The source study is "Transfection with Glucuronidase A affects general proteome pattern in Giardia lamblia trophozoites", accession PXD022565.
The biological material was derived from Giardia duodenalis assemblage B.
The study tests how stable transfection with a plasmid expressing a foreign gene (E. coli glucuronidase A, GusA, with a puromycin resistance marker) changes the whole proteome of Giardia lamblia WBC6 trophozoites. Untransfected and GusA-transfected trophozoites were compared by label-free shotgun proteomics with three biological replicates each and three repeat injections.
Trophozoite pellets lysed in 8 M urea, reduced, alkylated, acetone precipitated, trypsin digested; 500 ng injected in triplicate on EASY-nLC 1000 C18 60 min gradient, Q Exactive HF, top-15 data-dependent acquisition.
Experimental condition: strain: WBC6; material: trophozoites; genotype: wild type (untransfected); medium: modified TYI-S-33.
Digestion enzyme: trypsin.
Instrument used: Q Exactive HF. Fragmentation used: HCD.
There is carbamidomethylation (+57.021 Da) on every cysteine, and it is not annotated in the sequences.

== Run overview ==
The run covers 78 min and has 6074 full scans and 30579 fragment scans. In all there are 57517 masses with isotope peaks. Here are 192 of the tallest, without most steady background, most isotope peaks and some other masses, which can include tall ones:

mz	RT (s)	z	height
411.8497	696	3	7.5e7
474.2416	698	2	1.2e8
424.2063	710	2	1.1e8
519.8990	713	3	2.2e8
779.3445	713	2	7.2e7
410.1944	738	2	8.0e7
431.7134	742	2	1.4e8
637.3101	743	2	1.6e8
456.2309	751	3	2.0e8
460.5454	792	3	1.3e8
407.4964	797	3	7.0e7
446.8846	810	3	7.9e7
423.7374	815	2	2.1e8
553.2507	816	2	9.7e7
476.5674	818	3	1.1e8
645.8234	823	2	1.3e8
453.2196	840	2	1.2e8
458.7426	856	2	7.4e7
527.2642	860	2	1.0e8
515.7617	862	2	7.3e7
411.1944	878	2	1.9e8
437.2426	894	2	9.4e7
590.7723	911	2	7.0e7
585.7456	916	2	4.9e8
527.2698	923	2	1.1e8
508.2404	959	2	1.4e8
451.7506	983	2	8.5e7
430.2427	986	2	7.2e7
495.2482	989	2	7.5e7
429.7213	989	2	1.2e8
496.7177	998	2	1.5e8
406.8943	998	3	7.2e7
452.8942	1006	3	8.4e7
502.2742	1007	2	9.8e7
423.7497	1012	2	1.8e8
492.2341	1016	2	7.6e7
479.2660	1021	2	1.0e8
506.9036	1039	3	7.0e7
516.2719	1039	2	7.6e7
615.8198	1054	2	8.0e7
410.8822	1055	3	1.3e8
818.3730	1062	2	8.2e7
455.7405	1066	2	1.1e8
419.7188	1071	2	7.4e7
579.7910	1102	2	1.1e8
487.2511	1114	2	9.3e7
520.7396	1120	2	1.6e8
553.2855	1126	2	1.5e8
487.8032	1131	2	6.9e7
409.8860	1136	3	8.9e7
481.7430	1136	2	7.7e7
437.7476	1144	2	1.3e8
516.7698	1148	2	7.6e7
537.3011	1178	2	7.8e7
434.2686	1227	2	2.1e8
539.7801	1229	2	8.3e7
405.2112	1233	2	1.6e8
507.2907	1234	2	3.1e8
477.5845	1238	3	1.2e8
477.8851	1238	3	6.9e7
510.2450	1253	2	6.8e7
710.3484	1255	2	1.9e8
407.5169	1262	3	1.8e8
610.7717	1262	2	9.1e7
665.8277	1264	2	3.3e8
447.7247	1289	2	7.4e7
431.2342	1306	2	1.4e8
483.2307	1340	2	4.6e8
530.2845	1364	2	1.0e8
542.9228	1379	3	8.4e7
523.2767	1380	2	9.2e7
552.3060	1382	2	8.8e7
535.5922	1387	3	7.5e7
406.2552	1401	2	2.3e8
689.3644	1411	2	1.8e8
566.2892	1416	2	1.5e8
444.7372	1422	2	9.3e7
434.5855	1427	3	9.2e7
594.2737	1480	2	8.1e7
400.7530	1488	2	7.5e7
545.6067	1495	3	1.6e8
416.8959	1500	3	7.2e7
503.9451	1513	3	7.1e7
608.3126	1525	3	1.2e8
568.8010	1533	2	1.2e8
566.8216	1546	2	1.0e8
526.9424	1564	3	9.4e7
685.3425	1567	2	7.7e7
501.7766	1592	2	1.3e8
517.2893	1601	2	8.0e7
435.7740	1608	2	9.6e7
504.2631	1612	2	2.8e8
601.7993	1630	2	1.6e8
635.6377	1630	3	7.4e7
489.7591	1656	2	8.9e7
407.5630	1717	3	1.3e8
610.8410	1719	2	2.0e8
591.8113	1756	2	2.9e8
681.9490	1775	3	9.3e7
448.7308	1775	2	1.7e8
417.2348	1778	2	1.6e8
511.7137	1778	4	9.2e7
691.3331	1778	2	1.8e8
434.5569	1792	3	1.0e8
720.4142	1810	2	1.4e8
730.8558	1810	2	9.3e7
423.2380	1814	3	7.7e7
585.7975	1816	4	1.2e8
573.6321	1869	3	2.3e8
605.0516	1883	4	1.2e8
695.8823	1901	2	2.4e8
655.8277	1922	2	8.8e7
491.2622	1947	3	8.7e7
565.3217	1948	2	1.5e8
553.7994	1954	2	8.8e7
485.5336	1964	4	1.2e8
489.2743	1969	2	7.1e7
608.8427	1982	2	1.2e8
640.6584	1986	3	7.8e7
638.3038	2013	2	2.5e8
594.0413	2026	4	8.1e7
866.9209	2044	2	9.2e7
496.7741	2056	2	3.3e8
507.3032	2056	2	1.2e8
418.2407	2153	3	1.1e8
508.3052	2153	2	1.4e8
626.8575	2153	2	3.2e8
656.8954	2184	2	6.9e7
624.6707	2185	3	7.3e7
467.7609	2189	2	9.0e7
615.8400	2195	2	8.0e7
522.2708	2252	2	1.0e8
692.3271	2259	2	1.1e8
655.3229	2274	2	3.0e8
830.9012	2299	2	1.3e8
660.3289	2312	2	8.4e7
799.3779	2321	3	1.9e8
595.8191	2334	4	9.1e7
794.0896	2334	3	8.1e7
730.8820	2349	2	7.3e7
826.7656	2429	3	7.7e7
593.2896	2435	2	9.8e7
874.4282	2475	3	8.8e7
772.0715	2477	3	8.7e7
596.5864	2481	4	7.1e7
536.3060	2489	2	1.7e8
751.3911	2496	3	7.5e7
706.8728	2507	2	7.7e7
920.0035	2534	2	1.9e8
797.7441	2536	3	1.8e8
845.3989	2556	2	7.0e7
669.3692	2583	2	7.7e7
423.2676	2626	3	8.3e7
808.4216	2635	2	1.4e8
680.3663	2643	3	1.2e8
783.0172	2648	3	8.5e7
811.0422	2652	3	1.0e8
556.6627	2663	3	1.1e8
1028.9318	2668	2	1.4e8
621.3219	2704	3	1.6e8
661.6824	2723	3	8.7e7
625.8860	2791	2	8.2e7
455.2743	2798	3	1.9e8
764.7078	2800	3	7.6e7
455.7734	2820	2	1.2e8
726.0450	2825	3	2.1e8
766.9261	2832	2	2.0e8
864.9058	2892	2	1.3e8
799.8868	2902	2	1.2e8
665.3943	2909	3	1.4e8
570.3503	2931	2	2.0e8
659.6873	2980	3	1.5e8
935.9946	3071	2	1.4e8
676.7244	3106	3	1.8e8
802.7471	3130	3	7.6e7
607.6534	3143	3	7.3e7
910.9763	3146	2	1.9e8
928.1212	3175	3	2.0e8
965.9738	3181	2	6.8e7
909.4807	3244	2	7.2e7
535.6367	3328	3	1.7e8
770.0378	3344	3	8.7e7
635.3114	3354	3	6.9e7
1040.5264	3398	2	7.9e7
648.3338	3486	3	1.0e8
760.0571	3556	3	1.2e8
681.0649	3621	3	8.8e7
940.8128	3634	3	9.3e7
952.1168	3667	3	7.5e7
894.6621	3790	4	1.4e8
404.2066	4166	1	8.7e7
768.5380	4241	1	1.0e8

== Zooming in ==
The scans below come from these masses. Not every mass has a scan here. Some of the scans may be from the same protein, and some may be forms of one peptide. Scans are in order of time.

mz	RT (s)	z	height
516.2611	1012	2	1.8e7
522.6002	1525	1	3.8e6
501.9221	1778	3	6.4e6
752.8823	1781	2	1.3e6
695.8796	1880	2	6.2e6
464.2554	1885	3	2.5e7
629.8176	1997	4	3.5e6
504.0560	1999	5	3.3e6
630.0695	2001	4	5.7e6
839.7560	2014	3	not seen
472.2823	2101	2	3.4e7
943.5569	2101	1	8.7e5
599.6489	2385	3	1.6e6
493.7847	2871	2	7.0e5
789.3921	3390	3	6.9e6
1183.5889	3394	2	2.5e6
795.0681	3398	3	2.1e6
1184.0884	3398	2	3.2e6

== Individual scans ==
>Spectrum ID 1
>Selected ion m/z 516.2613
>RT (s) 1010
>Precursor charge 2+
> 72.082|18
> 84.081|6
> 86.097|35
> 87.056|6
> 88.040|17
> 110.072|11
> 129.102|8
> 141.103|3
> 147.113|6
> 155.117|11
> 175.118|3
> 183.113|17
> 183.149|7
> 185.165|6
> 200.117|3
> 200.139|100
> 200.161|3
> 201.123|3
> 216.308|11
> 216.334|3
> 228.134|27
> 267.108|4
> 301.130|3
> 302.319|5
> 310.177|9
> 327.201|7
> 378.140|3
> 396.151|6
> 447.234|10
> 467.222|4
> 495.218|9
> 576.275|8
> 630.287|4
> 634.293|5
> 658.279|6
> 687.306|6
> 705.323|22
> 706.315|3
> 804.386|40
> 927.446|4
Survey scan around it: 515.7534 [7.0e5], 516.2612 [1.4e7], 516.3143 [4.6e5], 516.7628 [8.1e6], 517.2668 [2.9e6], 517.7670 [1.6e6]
Rank 1: NLVEEHYK - 99%
Ions assigned: 147.113 = y1 +K | 310.177 = y2 +Y | 447.234 = y3 +H | 576.275 = y4 +E | 705.323 = y5 +E | 804.386 = y6 +V | 228.134 = b2 +NL | 327.201 = b3 +V | 129.102 = y1-H2O | 687.306 = y5-H2O | 87.056 = a1 | 200.139 = a2 | 267.108 = EH internal | 301.130 = HY internal | 378.140 = EEH-H2O internal | 396.151 = EEH internal | 495.218 = VEEH internal | 72.082 = V immonium | 84.081 = K-NH3 immonium | 86.097 = L/I immonium | 110.072 = H immonium

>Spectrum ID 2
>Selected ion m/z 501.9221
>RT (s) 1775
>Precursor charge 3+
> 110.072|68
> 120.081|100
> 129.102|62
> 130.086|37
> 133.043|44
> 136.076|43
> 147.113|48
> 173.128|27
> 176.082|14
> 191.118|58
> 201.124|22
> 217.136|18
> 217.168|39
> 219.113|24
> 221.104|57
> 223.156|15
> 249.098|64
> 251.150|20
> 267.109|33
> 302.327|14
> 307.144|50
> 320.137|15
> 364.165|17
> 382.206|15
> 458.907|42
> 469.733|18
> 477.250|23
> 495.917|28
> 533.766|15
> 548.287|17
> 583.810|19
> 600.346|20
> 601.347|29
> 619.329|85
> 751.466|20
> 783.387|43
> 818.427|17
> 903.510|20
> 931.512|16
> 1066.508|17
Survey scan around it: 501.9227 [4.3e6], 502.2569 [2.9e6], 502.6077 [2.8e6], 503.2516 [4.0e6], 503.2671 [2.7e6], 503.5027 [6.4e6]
Rank 1: EHAARPFFAGLCK - 99%
Ions assigned: 147.113 = y1 +K | 307.144 = y2 +C | 477.250 = y4 +GL | 548.287 = y5 +A | 583.810 = y10 2+ | 619.329 = y11 2+ +A | 458.907 = y12 3+ +H | 267.109 = b2 +EH | 129.102 = y1-H2O | 130.086 = y1-NH3 | 249.098 = b2-H2O | 320.137 = b3-H2O | 469.733 = b8-H2O 2+ | 533.766 = b10-H2O 2+ | 495.917 = parent-H2O 3+ | 191.118 = FA-CO internal | 219.113 = FA internal | 110.072 = H immonium | 120.081 = F immonium | 133.043 = C(cam) immonium

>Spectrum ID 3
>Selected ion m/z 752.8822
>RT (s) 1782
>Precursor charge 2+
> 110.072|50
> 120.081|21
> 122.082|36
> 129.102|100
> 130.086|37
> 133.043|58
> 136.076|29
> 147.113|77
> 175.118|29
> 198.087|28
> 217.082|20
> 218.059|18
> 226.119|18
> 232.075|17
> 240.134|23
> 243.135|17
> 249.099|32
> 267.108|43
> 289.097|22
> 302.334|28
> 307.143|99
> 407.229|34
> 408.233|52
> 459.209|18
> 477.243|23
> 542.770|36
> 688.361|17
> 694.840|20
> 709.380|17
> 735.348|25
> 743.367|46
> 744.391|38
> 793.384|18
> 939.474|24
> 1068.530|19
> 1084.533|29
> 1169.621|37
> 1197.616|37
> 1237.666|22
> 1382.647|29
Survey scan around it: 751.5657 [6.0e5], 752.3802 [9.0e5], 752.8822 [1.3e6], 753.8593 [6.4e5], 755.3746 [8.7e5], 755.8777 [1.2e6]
Rank 1: EHAARPFFAGLCK isolated at M+1 - 99%
Ions assigned: 147.113 = y1 +K | 307.143 = y2 +C | 939.474 = y8 | 267.108 = b2 +EH | 1084.533 = b10 | 542.770 = b10 2+ | 1197.616 = b11 +L | 129.102 = y1-H2O | 130.086 = y1-NH3 | 249.099 = b2-H2O | 1169.621 = a11 | 743.367 = parent-H2O 2+ | 110.072 = H immonium | 120.081 = F immonium | 133.043 = C(cam) immonium

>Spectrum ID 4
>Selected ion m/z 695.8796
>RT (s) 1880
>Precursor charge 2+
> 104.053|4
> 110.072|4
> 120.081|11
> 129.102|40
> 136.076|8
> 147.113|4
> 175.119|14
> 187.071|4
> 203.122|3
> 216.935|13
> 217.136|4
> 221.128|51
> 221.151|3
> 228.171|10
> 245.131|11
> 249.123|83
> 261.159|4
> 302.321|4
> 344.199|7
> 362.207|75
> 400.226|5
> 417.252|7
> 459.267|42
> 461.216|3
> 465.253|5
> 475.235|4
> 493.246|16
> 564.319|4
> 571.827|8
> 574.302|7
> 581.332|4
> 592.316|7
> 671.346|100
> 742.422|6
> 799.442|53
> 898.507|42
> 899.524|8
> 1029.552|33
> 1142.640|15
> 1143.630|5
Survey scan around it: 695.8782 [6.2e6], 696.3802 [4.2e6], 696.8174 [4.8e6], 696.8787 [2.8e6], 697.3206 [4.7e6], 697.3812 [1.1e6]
Rank 1: TFLMVKPDGVQR - 99%
Ions assigned: 175.119 = y1 +R | 459.267 = y4 +GVQ | 671.346 = y6 +PD | 799.442 = y7 +K | 400.226 = y7 2+ | 898.507 = y8 +V | 1029.552 = y9 +M | 1142.640 = y10 +L | 571.827 = y10 2+ | 249.123 = b2 +TF | 362.207 = b3 +L | 493.246 = b4 +M | 592.316 = b5 +V | 344.199 = b3-H2O | 475.235 = b4-H2O | 221.128 = a2 | 465.253 = a4 | 564.319 = a5 | 217.136 = LM-CO internal | 228.171 = VK internal | 245.131 = LM internal | 261.159 = FL internal | 104.053 = M immonium | 120.081 = F immonium

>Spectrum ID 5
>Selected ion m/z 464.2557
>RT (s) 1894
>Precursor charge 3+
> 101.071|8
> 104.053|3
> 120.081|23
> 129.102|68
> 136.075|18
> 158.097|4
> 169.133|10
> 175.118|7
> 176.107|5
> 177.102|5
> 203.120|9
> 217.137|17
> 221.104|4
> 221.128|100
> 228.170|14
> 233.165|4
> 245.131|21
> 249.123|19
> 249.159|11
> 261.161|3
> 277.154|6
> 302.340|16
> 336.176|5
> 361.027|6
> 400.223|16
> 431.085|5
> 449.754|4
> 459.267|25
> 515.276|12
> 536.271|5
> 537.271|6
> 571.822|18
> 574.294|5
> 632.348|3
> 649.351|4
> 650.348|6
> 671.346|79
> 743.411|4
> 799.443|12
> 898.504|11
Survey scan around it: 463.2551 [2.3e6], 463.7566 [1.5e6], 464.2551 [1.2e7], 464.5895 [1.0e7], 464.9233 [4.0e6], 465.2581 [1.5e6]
The same neutral mass as scan 4, in a different charge state and at about the same time. Shared peaks include that scan's b2, y1, y4, y6, y7, y7 2+, y8 and y10 2+.
Rank 1: TFLMVKPDGVQR - 99%
Ions assigned: 175.118 = y1 +R | 459.267 = y4 +GVQ | 574.294 = y5 +D | 671.346 = y6 +P | 336.176 = y6 2+ | 799.443 = y7 +K | 400.223 = y7 2+ | 898.504 = y8 +V | 449.754 = y8 2+ | 515.276 = y9 2+ +M | 571.822 = y10 2+ +L | 249.123 = b2 +TF | 221.128 = a2 | 217.137 = LM-CO internal | 228.170 = VK internal | 233.165 = FL-CO internal | 245.131 = LM internal | 261.161 = FL internal | 101.071 = Q immonium | 104.053 = M immonium | 120.081 = F immonium

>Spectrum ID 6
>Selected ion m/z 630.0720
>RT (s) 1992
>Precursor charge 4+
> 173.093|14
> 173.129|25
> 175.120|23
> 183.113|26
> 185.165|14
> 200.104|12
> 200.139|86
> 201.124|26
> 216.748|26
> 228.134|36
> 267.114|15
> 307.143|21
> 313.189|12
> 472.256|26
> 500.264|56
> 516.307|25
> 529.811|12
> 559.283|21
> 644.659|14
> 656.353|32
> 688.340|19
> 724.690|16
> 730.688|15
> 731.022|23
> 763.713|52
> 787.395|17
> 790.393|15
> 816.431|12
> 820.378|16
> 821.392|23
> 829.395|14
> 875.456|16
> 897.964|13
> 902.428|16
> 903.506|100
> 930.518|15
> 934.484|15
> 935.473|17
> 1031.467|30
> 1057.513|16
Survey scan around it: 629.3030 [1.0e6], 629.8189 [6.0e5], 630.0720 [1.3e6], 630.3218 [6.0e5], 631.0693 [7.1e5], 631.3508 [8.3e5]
Rank 1: NLVEEHYKEHAARPFFAGLCK isolated at M+1 - 70%
Ions assigned: 307.143 = y2 +CK | 816.431 = y14 2+ | 897.964 = y15 2+ +Y | 644.659 = y16 3+ +H | 730.688 = y18 3+ +EE | 763.713 = y19 3+ +V | 228.134 = b2 +NL | 829.395 = b14-NH3 2+ | 200.139 = a2 | 731.022 = y18 3+ 13C

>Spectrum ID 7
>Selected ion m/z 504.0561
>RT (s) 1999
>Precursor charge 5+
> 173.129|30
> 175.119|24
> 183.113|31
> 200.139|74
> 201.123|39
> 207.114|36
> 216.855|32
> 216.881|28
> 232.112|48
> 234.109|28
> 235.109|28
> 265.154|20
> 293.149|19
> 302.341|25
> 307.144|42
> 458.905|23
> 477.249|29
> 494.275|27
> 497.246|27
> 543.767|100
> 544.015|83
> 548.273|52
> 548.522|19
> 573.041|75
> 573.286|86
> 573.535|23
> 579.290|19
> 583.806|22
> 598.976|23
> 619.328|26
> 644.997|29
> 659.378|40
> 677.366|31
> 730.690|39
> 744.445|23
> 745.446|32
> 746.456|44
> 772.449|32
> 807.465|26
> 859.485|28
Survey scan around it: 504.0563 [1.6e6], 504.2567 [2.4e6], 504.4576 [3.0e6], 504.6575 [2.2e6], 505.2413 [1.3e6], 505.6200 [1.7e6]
Against scan 2, the neutral mass is about 1012.50 Da heavier. Recurring here: scan 2's y2, y4, y10 2+, y11 2+ and y12 3+.
Rank 1: NLVEEHYKEHAARPFFAGLCK - 90%
Ions assigned: 307.144 = y2 +CK | 477.249 = y4 +GL | 583.806 = y10 2+ | 619.328 = y11 2+ +A | 458.905 = y12 3+ +H | 598.976 = y15 3+ +YKE | 730.690 = y18 3+ +EEH | 200.139 = a2

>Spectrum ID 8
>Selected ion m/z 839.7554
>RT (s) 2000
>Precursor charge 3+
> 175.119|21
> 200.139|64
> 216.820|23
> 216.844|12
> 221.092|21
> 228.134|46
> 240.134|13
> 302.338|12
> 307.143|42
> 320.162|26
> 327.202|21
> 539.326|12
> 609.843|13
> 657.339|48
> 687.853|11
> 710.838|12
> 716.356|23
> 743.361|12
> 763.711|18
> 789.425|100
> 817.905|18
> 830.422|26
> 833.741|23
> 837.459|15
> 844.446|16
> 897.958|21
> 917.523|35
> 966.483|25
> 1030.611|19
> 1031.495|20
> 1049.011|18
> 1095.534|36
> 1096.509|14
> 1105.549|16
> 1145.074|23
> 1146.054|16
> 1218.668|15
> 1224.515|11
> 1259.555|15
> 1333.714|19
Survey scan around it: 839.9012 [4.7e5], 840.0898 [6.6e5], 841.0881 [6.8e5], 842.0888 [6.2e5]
Rank 1: NLVEEHYKEHAARPFFAGLCK isolated at M+1 - 90%
Ions assigned: 307.143 = y2 +CK | 687.853 = y12 2+ | 897.958 = y15 2+ +YKE | 966.483 = y16 2+ +H | 1095.534 = y18 2+ +EE | 1145.074 = y19 2+ +V | 763.711 = y19 3+ | 228.134 = b2 +NL | 327.202 = b3 +V | 1049.011 = b18 2+ | 1105.549 = b19 2+ +L | 743.361 = y13-H2O 2+ | 200.139 = a2 | 833.741 = parent-NH3 3+

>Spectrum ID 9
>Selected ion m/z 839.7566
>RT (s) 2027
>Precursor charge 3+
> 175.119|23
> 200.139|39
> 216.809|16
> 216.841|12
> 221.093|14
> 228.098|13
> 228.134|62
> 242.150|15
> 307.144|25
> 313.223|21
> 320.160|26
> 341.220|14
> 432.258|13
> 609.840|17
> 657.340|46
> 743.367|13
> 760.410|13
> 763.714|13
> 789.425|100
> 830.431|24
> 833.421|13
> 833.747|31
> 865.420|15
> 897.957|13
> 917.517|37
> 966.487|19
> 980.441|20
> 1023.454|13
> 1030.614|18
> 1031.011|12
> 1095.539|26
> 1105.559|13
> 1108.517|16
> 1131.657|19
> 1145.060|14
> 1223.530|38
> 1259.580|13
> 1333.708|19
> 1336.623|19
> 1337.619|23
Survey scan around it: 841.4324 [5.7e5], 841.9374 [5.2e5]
Rank 1: NLVEEHYKEHAARPFFAGLCK isolated at M+1 - 90%
Ions assigned: 307.144 = y2 +CK | 897.957 = y15 2+ | 966.487 = y16 2+ +H | 1031.011 = y17 2+ +E | 1095.539 = y18 2+ +E | 1145.060 = y19 2+ +V | 763.714 = y19 3+ | 228.134 = b2 +NL | 1105.559 = b19 2+ | 743.367 = y13-H2O 2+ | 200.139 = a2 | 833.421 = parent-H2O 3+ | 833.747 = parent-NH3 3+ | 242.150 = AGL internal

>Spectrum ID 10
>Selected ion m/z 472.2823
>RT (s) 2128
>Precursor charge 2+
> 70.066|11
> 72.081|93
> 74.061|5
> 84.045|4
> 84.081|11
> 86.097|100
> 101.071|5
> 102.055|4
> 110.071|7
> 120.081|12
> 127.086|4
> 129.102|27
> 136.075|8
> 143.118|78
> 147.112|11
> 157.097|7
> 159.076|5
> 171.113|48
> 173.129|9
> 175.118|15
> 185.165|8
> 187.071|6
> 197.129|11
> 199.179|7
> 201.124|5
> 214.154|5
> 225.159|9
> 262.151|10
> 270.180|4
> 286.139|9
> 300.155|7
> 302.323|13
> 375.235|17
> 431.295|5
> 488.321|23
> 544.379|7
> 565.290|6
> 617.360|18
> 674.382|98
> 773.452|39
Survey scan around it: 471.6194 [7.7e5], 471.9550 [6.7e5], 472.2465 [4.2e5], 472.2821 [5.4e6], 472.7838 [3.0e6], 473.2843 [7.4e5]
Rank 1: GLVGEIISR - 99%
Ions assigned: 175.118 = y1 +R | 262.151 = y2 +S | 375.235 = y3 +I | 488.321 = y4 +I | 617.360 = y5 +E | 674.382 = y6 +G | 773.452 = y7 +V | 171.113 = b2 +GL | 270.180 = b3 +V | 143.118 = a2 | 129.102 = VG-CO internal | 157.097 = VG internal | 159.076 = GE-CO internal | 173.129 = IS-CO internal | 187.071 = GE internal | 201.124 = IS internal | 286.139 = VGE internal | 300.155 = GEI internal | 72.081 = V immonium | 84.045 = E-H2O immonium | 86.097 = L/I immonium | 102.055 = E immonium

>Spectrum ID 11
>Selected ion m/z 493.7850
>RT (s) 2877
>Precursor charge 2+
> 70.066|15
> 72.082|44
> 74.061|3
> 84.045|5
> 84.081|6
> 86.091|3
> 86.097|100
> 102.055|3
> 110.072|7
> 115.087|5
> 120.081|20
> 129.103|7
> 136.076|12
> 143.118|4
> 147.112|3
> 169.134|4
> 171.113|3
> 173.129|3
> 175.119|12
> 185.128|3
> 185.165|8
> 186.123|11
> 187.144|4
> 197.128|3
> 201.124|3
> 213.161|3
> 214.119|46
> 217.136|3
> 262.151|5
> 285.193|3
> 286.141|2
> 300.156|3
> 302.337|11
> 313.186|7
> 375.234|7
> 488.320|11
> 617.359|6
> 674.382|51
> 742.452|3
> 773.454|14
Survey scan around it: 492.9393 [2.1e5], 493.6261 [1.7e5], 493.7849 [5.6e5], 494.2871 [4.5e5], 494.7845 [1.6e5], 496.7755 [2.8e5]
Against scan 10, the neutral mass is about 43.01 Da heavier. The peaks in common include scan 10's y1, y2, y3, y4, y5, y6 and y7. Shifted by that mass: that scan's b2 to 214.119, b3 to 313.186.
Rank 1: [Carbamyl]-GLVGEIISR - 80%
Ions assigned: 175.119 = y1 +R | 262.151 = y2 +S | 375.234 = y3 +I | 488.320 = y4 +I | 617.359 = y5 +E | 674.382 = y6 +G | 773.454 = y7 +V | 214.119 = b2 +[Carbamyl]-GL | 313.186 = b3 +V | 186.123 = a2 | 285.193 = a3 | 173.129 = IS-CO internal | 185.165 = LV-CO internal | 201.124 = IS internal | 213.161 = LV internal | 286.141 = VGE internal | 300.156 = GEI internal | 72.082 = V immonium | 84.045 = E-H2O immonium | 86.097 = L/I immonium | 102.055 = E immonium

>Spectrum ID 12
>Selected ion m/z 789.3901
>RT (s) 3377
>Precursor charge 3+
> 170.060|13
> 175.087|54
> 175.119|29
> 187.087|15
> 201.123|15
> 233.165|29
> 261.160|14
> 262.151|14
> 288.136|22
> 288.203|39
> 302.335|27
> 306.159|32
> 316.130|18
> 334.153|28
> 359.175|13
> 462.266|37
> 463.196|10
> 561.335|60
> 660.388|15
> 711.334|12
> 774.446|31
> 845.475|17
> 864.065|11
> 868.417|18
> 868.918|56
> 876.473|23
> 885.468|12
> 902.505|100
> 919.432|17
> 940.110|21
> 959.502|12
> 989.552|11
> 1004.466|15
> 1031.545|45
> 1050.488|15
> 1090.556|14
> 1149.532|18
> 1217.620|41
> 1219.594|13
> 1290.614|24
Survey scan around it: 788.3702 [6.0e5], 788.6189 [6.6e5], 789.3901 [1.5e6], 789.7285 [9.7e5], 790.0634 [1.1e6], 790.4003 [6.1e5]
Rank 1: FLSSGPVCAMVWEGANVVSISR - 99%
Ions assigned: 175.119 = y1 +R | 262.151 = y2 +S | 462.266 = y4 +SI | 561.335 = y5 +V | 774.446 = y7 +NV | 845.475 = y8 +A | 902.505 = y9 +G | 1031.545 = y10 +E | 1217.620 = y11 +W | 261.160 = b2 +FL | 919.432 = b9 | 1149.532 = b11 +MV | 885.468 = y9-NH3 | 233.165 = a2 | 201.123 = LS internal | 288.136 = WE-CO internal | 316.130 = WE internal

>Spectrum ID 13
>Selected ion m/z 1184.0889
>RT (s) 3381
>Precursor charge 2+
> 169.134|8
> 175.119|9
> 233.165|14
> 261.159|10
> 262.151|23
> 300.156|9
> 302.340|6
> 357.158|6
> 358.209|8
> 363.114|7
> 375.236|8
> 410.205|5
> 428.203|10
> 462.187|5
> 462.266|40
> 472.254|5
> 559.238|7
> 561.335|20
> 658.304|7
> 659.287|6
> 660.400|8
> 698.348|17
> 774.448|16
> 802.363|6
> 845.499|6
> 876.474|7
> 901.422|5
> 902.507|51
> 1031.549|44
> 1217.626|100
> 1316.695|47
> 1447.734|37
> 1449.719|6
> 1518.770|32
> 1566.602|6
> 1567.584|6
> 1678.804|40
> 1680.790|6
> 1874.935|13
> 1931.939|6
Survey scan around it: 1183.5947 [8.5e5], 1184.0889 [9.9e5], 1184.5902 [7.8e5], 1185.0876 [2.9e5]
Rank 1: FLSSGPVCAMVWEGANVVSISR isolated at M+1 - 99%
Ions assigned: 175.119 = y1 +R | 262.151 = y2 +S | 375.236 = y3 +I | 462.266 = y4 +S | 561.335 = y5 +V | 660.400 = y6 +V | 774.448 = y7 +N | 902.507 = y9 +GA | 1031.549 = y10 +E | 1217.626 = y11 +W | 1316.695 = y12 +V | 1447.734 = y13 +M | 1518.770 = y14 +A | 1678.804 = y15 +C | 1874.935 = y17 +PV | 1931.939 = y18 +G | 261.159 = b2 +FL | 358.209 = y3-NH3 | 901.422 = b9-H2O | 233.165 = a2 | 357.158 = PVC internal | 363.114 = CAM internal | 559.238 = PVCAM internal | 658.304 = PVCAMV internal

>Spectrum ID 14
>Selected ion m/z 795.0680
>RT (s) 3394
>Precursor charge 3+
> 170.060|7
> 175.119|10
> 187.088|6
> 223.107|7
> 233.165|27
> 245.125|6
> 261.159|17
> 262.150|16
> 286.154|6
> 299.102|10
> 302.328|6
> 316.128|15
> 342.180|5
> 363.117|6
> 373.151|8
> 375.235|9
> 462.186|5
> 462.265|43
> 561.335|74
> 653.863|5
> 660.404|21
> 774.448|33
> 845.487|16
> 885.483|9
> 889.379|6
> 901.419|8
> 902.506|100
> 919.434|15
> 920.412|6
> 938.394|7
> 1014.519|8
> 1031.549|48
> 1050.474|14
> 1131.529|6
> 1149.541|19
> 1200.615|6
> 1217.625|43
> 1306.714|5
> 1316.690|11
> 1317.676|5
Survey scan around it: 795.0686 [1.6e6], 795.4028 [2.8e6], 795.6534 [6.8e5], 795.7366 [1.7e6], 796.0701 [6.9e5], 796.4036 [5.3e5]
Rank 1: FLSSGPVCAM[Oxidation]VWEGANVVSISR isolated at M+1 - 85%; FLSSGPVCAMVW[Oxidation]EGANVVSISR isolated at M+1 - 5%
The doubt is over which residue is modified.
Ions assigned for the first candidate: 175.119 = y1 +R | 262.150 = y2 +S | 375.235 = y3 +I | 462.265 = y4 +S | 561.335 = y5 +V | 660.404 = y6 +V | 774.448 = y7 +N | 845.487 = y8 +A | 902.506 = y9 +G | 1031.549 = y10 +E | 1217.625 = y11 +W | 1316.690 = y12 +V | 261.159 = b2 +FL | 919.434 = b9 | 245.125 = y2-NH3 | 885.483 = y9-NH3 | 1014.519 = y10-NH3 | 901.419 = b9-H2O | 233.165 = a2 | 286.154 = VW internal | 316.128 = WE internal | 342.180 = GANV internal | 373.151 = WEG internal

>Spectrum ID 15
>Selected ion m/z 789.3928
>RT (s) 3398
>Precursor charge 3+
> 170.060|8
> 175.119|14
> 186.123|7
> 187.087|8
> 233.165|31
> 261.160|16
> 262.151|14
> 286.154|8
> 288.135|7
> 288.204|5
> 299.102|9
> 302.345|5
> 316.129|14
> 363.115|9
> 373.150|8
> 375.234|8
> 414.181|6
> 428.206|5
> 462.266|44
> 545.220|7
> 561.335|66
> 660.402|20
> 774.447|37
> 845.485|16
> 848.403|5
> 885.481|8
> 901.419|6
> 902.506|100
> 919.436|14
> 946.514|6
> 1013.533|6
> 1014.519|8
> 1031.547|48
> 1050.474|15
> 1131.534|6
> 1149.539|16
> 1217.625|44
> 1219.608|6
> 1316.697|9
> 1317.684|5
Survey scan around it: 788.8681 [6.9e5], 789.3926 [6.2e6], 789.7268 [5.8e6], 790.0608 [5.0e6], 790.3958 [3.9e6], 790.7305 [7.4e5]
Same precursor as scan 12 and at about the same time. Recurring here: scan 12's y2, y4, y5, y7, y8, y9, y10 and y11.
Rank 1: FLSSGPVCAMVWEGANVVSISR - 99%
Ions assigned: 175.119 = y1 +R | 262.151 = y2 +S | 375.234 = y3 +I | 462.266 = y4 +S | 561.335 = y5 +V | 660.402 = y6 +V | 774.447 = y7 +N | 845.485 = y8 +A | 902.506 = y9 +G | 1031.547 = y10 +E | 1217.625 = y11 +W | 1316.697 = y12 +V | 261.160 = b2 +FL | 848.403 = b8 | 919.436 = b9 +A | 1050.474 = b10 +M | 1149.539 = b11 +V | 885.481 = y9-NH3 | 1013.533 = y10-H2O | 1014.519 = y10-NH3 | 901.419 = b9-H2O | 1131.534 = b11-H2O | 233.165 = a2 | 286.154 = VW internal | 288.135 = WE-CO internal | 316.129 = WE internal | 363.115 = CAM internal | 373.150 = WEG internal | 414.181 = GPVC internal

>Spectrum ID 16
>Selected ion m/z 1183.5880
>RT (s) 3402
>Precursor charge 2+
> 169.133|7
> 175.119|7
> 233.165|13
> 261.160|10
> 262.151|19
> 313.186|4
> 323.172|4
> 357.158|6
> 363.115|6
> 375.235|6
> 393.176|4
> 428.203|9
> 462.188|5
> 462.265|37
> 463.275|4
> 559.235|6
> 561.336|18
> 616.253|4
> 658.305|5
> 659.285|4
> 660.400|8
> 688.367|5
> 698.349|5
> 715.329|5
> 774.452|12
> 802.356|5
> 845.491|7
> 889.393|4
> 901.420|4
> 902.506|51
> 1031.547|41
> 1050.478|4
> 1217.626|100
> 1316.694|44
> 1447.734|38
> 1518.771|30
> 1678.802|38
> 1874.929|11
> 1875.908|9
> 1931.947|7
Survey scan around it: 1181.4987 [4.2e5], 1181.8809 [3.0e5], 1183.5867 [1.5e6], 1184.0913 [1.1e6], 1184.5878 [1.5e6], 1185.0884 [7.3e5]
Same neutral mass as scan 15, at another charge and at about the same time. Recurring here: scan 15's y5, y6, y7, y8, y9, y10, y11 and y12.
Rank 1: FLSSGPVCAMVWEGANVVSISR - 99%
Ions assigned: 175.119 = y1 +R | 262.151 = y2 +S | 375.235 = y3 +I | 462.265 = y4 +S | 561.336 = y5 +V | 660.400 = y6 +V | 774.452 = y7 +N | 845.491 = y8 +A | 902.506 = y9 +G | 1031.547 = y10 +E | 1217.626 = y11 +W | 1316.694 = y12 +V | 1447.734 = y13 +M | 1518.771 = y14 +A | 1678.802 = y15 +C | 1874.929 = y17 +PV | 1931.947 = y18 +G | 261.160 = b2 +FL | 688.367 = b7 | 1050.478 = b10 +CAM | 901.420 = b9-H2O | 233.165 = a2 | 313.186 = NVV internal | 357.158 = PVC internal | 363.115 = CAM internal | 559.235 = PVCAM internal | 658.305 = PVCAMV internal

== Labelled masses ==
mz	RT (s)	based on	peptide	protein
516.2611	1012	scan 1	NLVEEHYK	nucleoside-diphosphate kinase (A0A132NRF6)
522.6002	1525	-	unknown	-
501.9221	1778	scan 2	EHAARPFFAGLCK	nucleoside-diphosphate kinase (A0A132NRF6)
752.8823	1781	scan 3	EHAARPFFAGLCK isolated at M+1	nucleoside-diphosphate kinase (A0A132NRF6)
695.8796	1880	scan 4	TFLMVKPDGVQR	nucleoside-diphosphate kinase (A0A132NRF6)
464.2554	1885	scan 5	TFLMVKPDGVQR	nucleoside-diphosphate kinase (A0A132NRF6)
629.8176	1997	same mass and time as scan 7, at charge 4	NLVEEHYKEHAARPFFAGLCK	nucleoside-diphosphate kinase (A0A132NRF6)
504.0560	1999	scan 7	NLVEEHYKEHAARPFFAGLCK	nucleoside-diphosphate kinase (A0A132NRF6)
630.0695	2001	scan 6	NLVEEHYKEHAARPFFAGLCK isolated at M+1 (uncertain)	nucleoside-diphosphate kinase (A0A132NRF6), if the peptide is right
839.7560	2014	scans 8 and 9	NLVEEHYKEHAARPFFAGLCK isolated at M+1	nucleoside-diphosphate kinase (A0A132NRF6)
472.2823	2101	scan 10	GLVGEIISR	nucleoside-diphosphate kinase (A0A132NRF6)
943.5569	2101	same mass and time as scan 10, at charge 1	GLVGEIISR	nucleoside-diphosphate kinase (A0A132NRF6)
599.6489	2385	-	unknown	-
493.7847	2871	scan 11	[Carbamyl]-GLVGEIISR (uncertain)	nucleoside-diphosphate kinase (A0A132NRF6), if the peptide is right
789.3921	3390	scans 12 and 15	FLSSGPVCAMVWEGANVVSISR	nucleoside-diphosphate kinase (A0A132NRF6)
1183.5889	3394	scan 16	FLSSGPVCAMVWEGANVVSISR	nucleoside-diphosphate kinase (A0A132NRF6)
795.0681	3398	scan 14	FLSSGPVCAM[Oxidation]VWEGANVVSISR isolated at M+1 (site uncertain)	nucleoside-diphosphate kinase (A0A132NRF6)
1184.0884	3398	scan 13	FLSSGPVCAMVWEGANVVSISR isolated at M+1	nucleoside-diphosphate kinase (A0A132NRF6)

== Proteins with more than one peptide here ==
- Scans 1, 2, 3, 4, 5, 7, 8, 9, 10, 12, 13, 14, 15 and 16: 6 peptides of nucleoside-diphosphate kinase (QR46_3712, A0A132NRF6). These scans cover residues 6-26 and 45-87 of its 151 residues. Scans 6 and 11 may belong here too.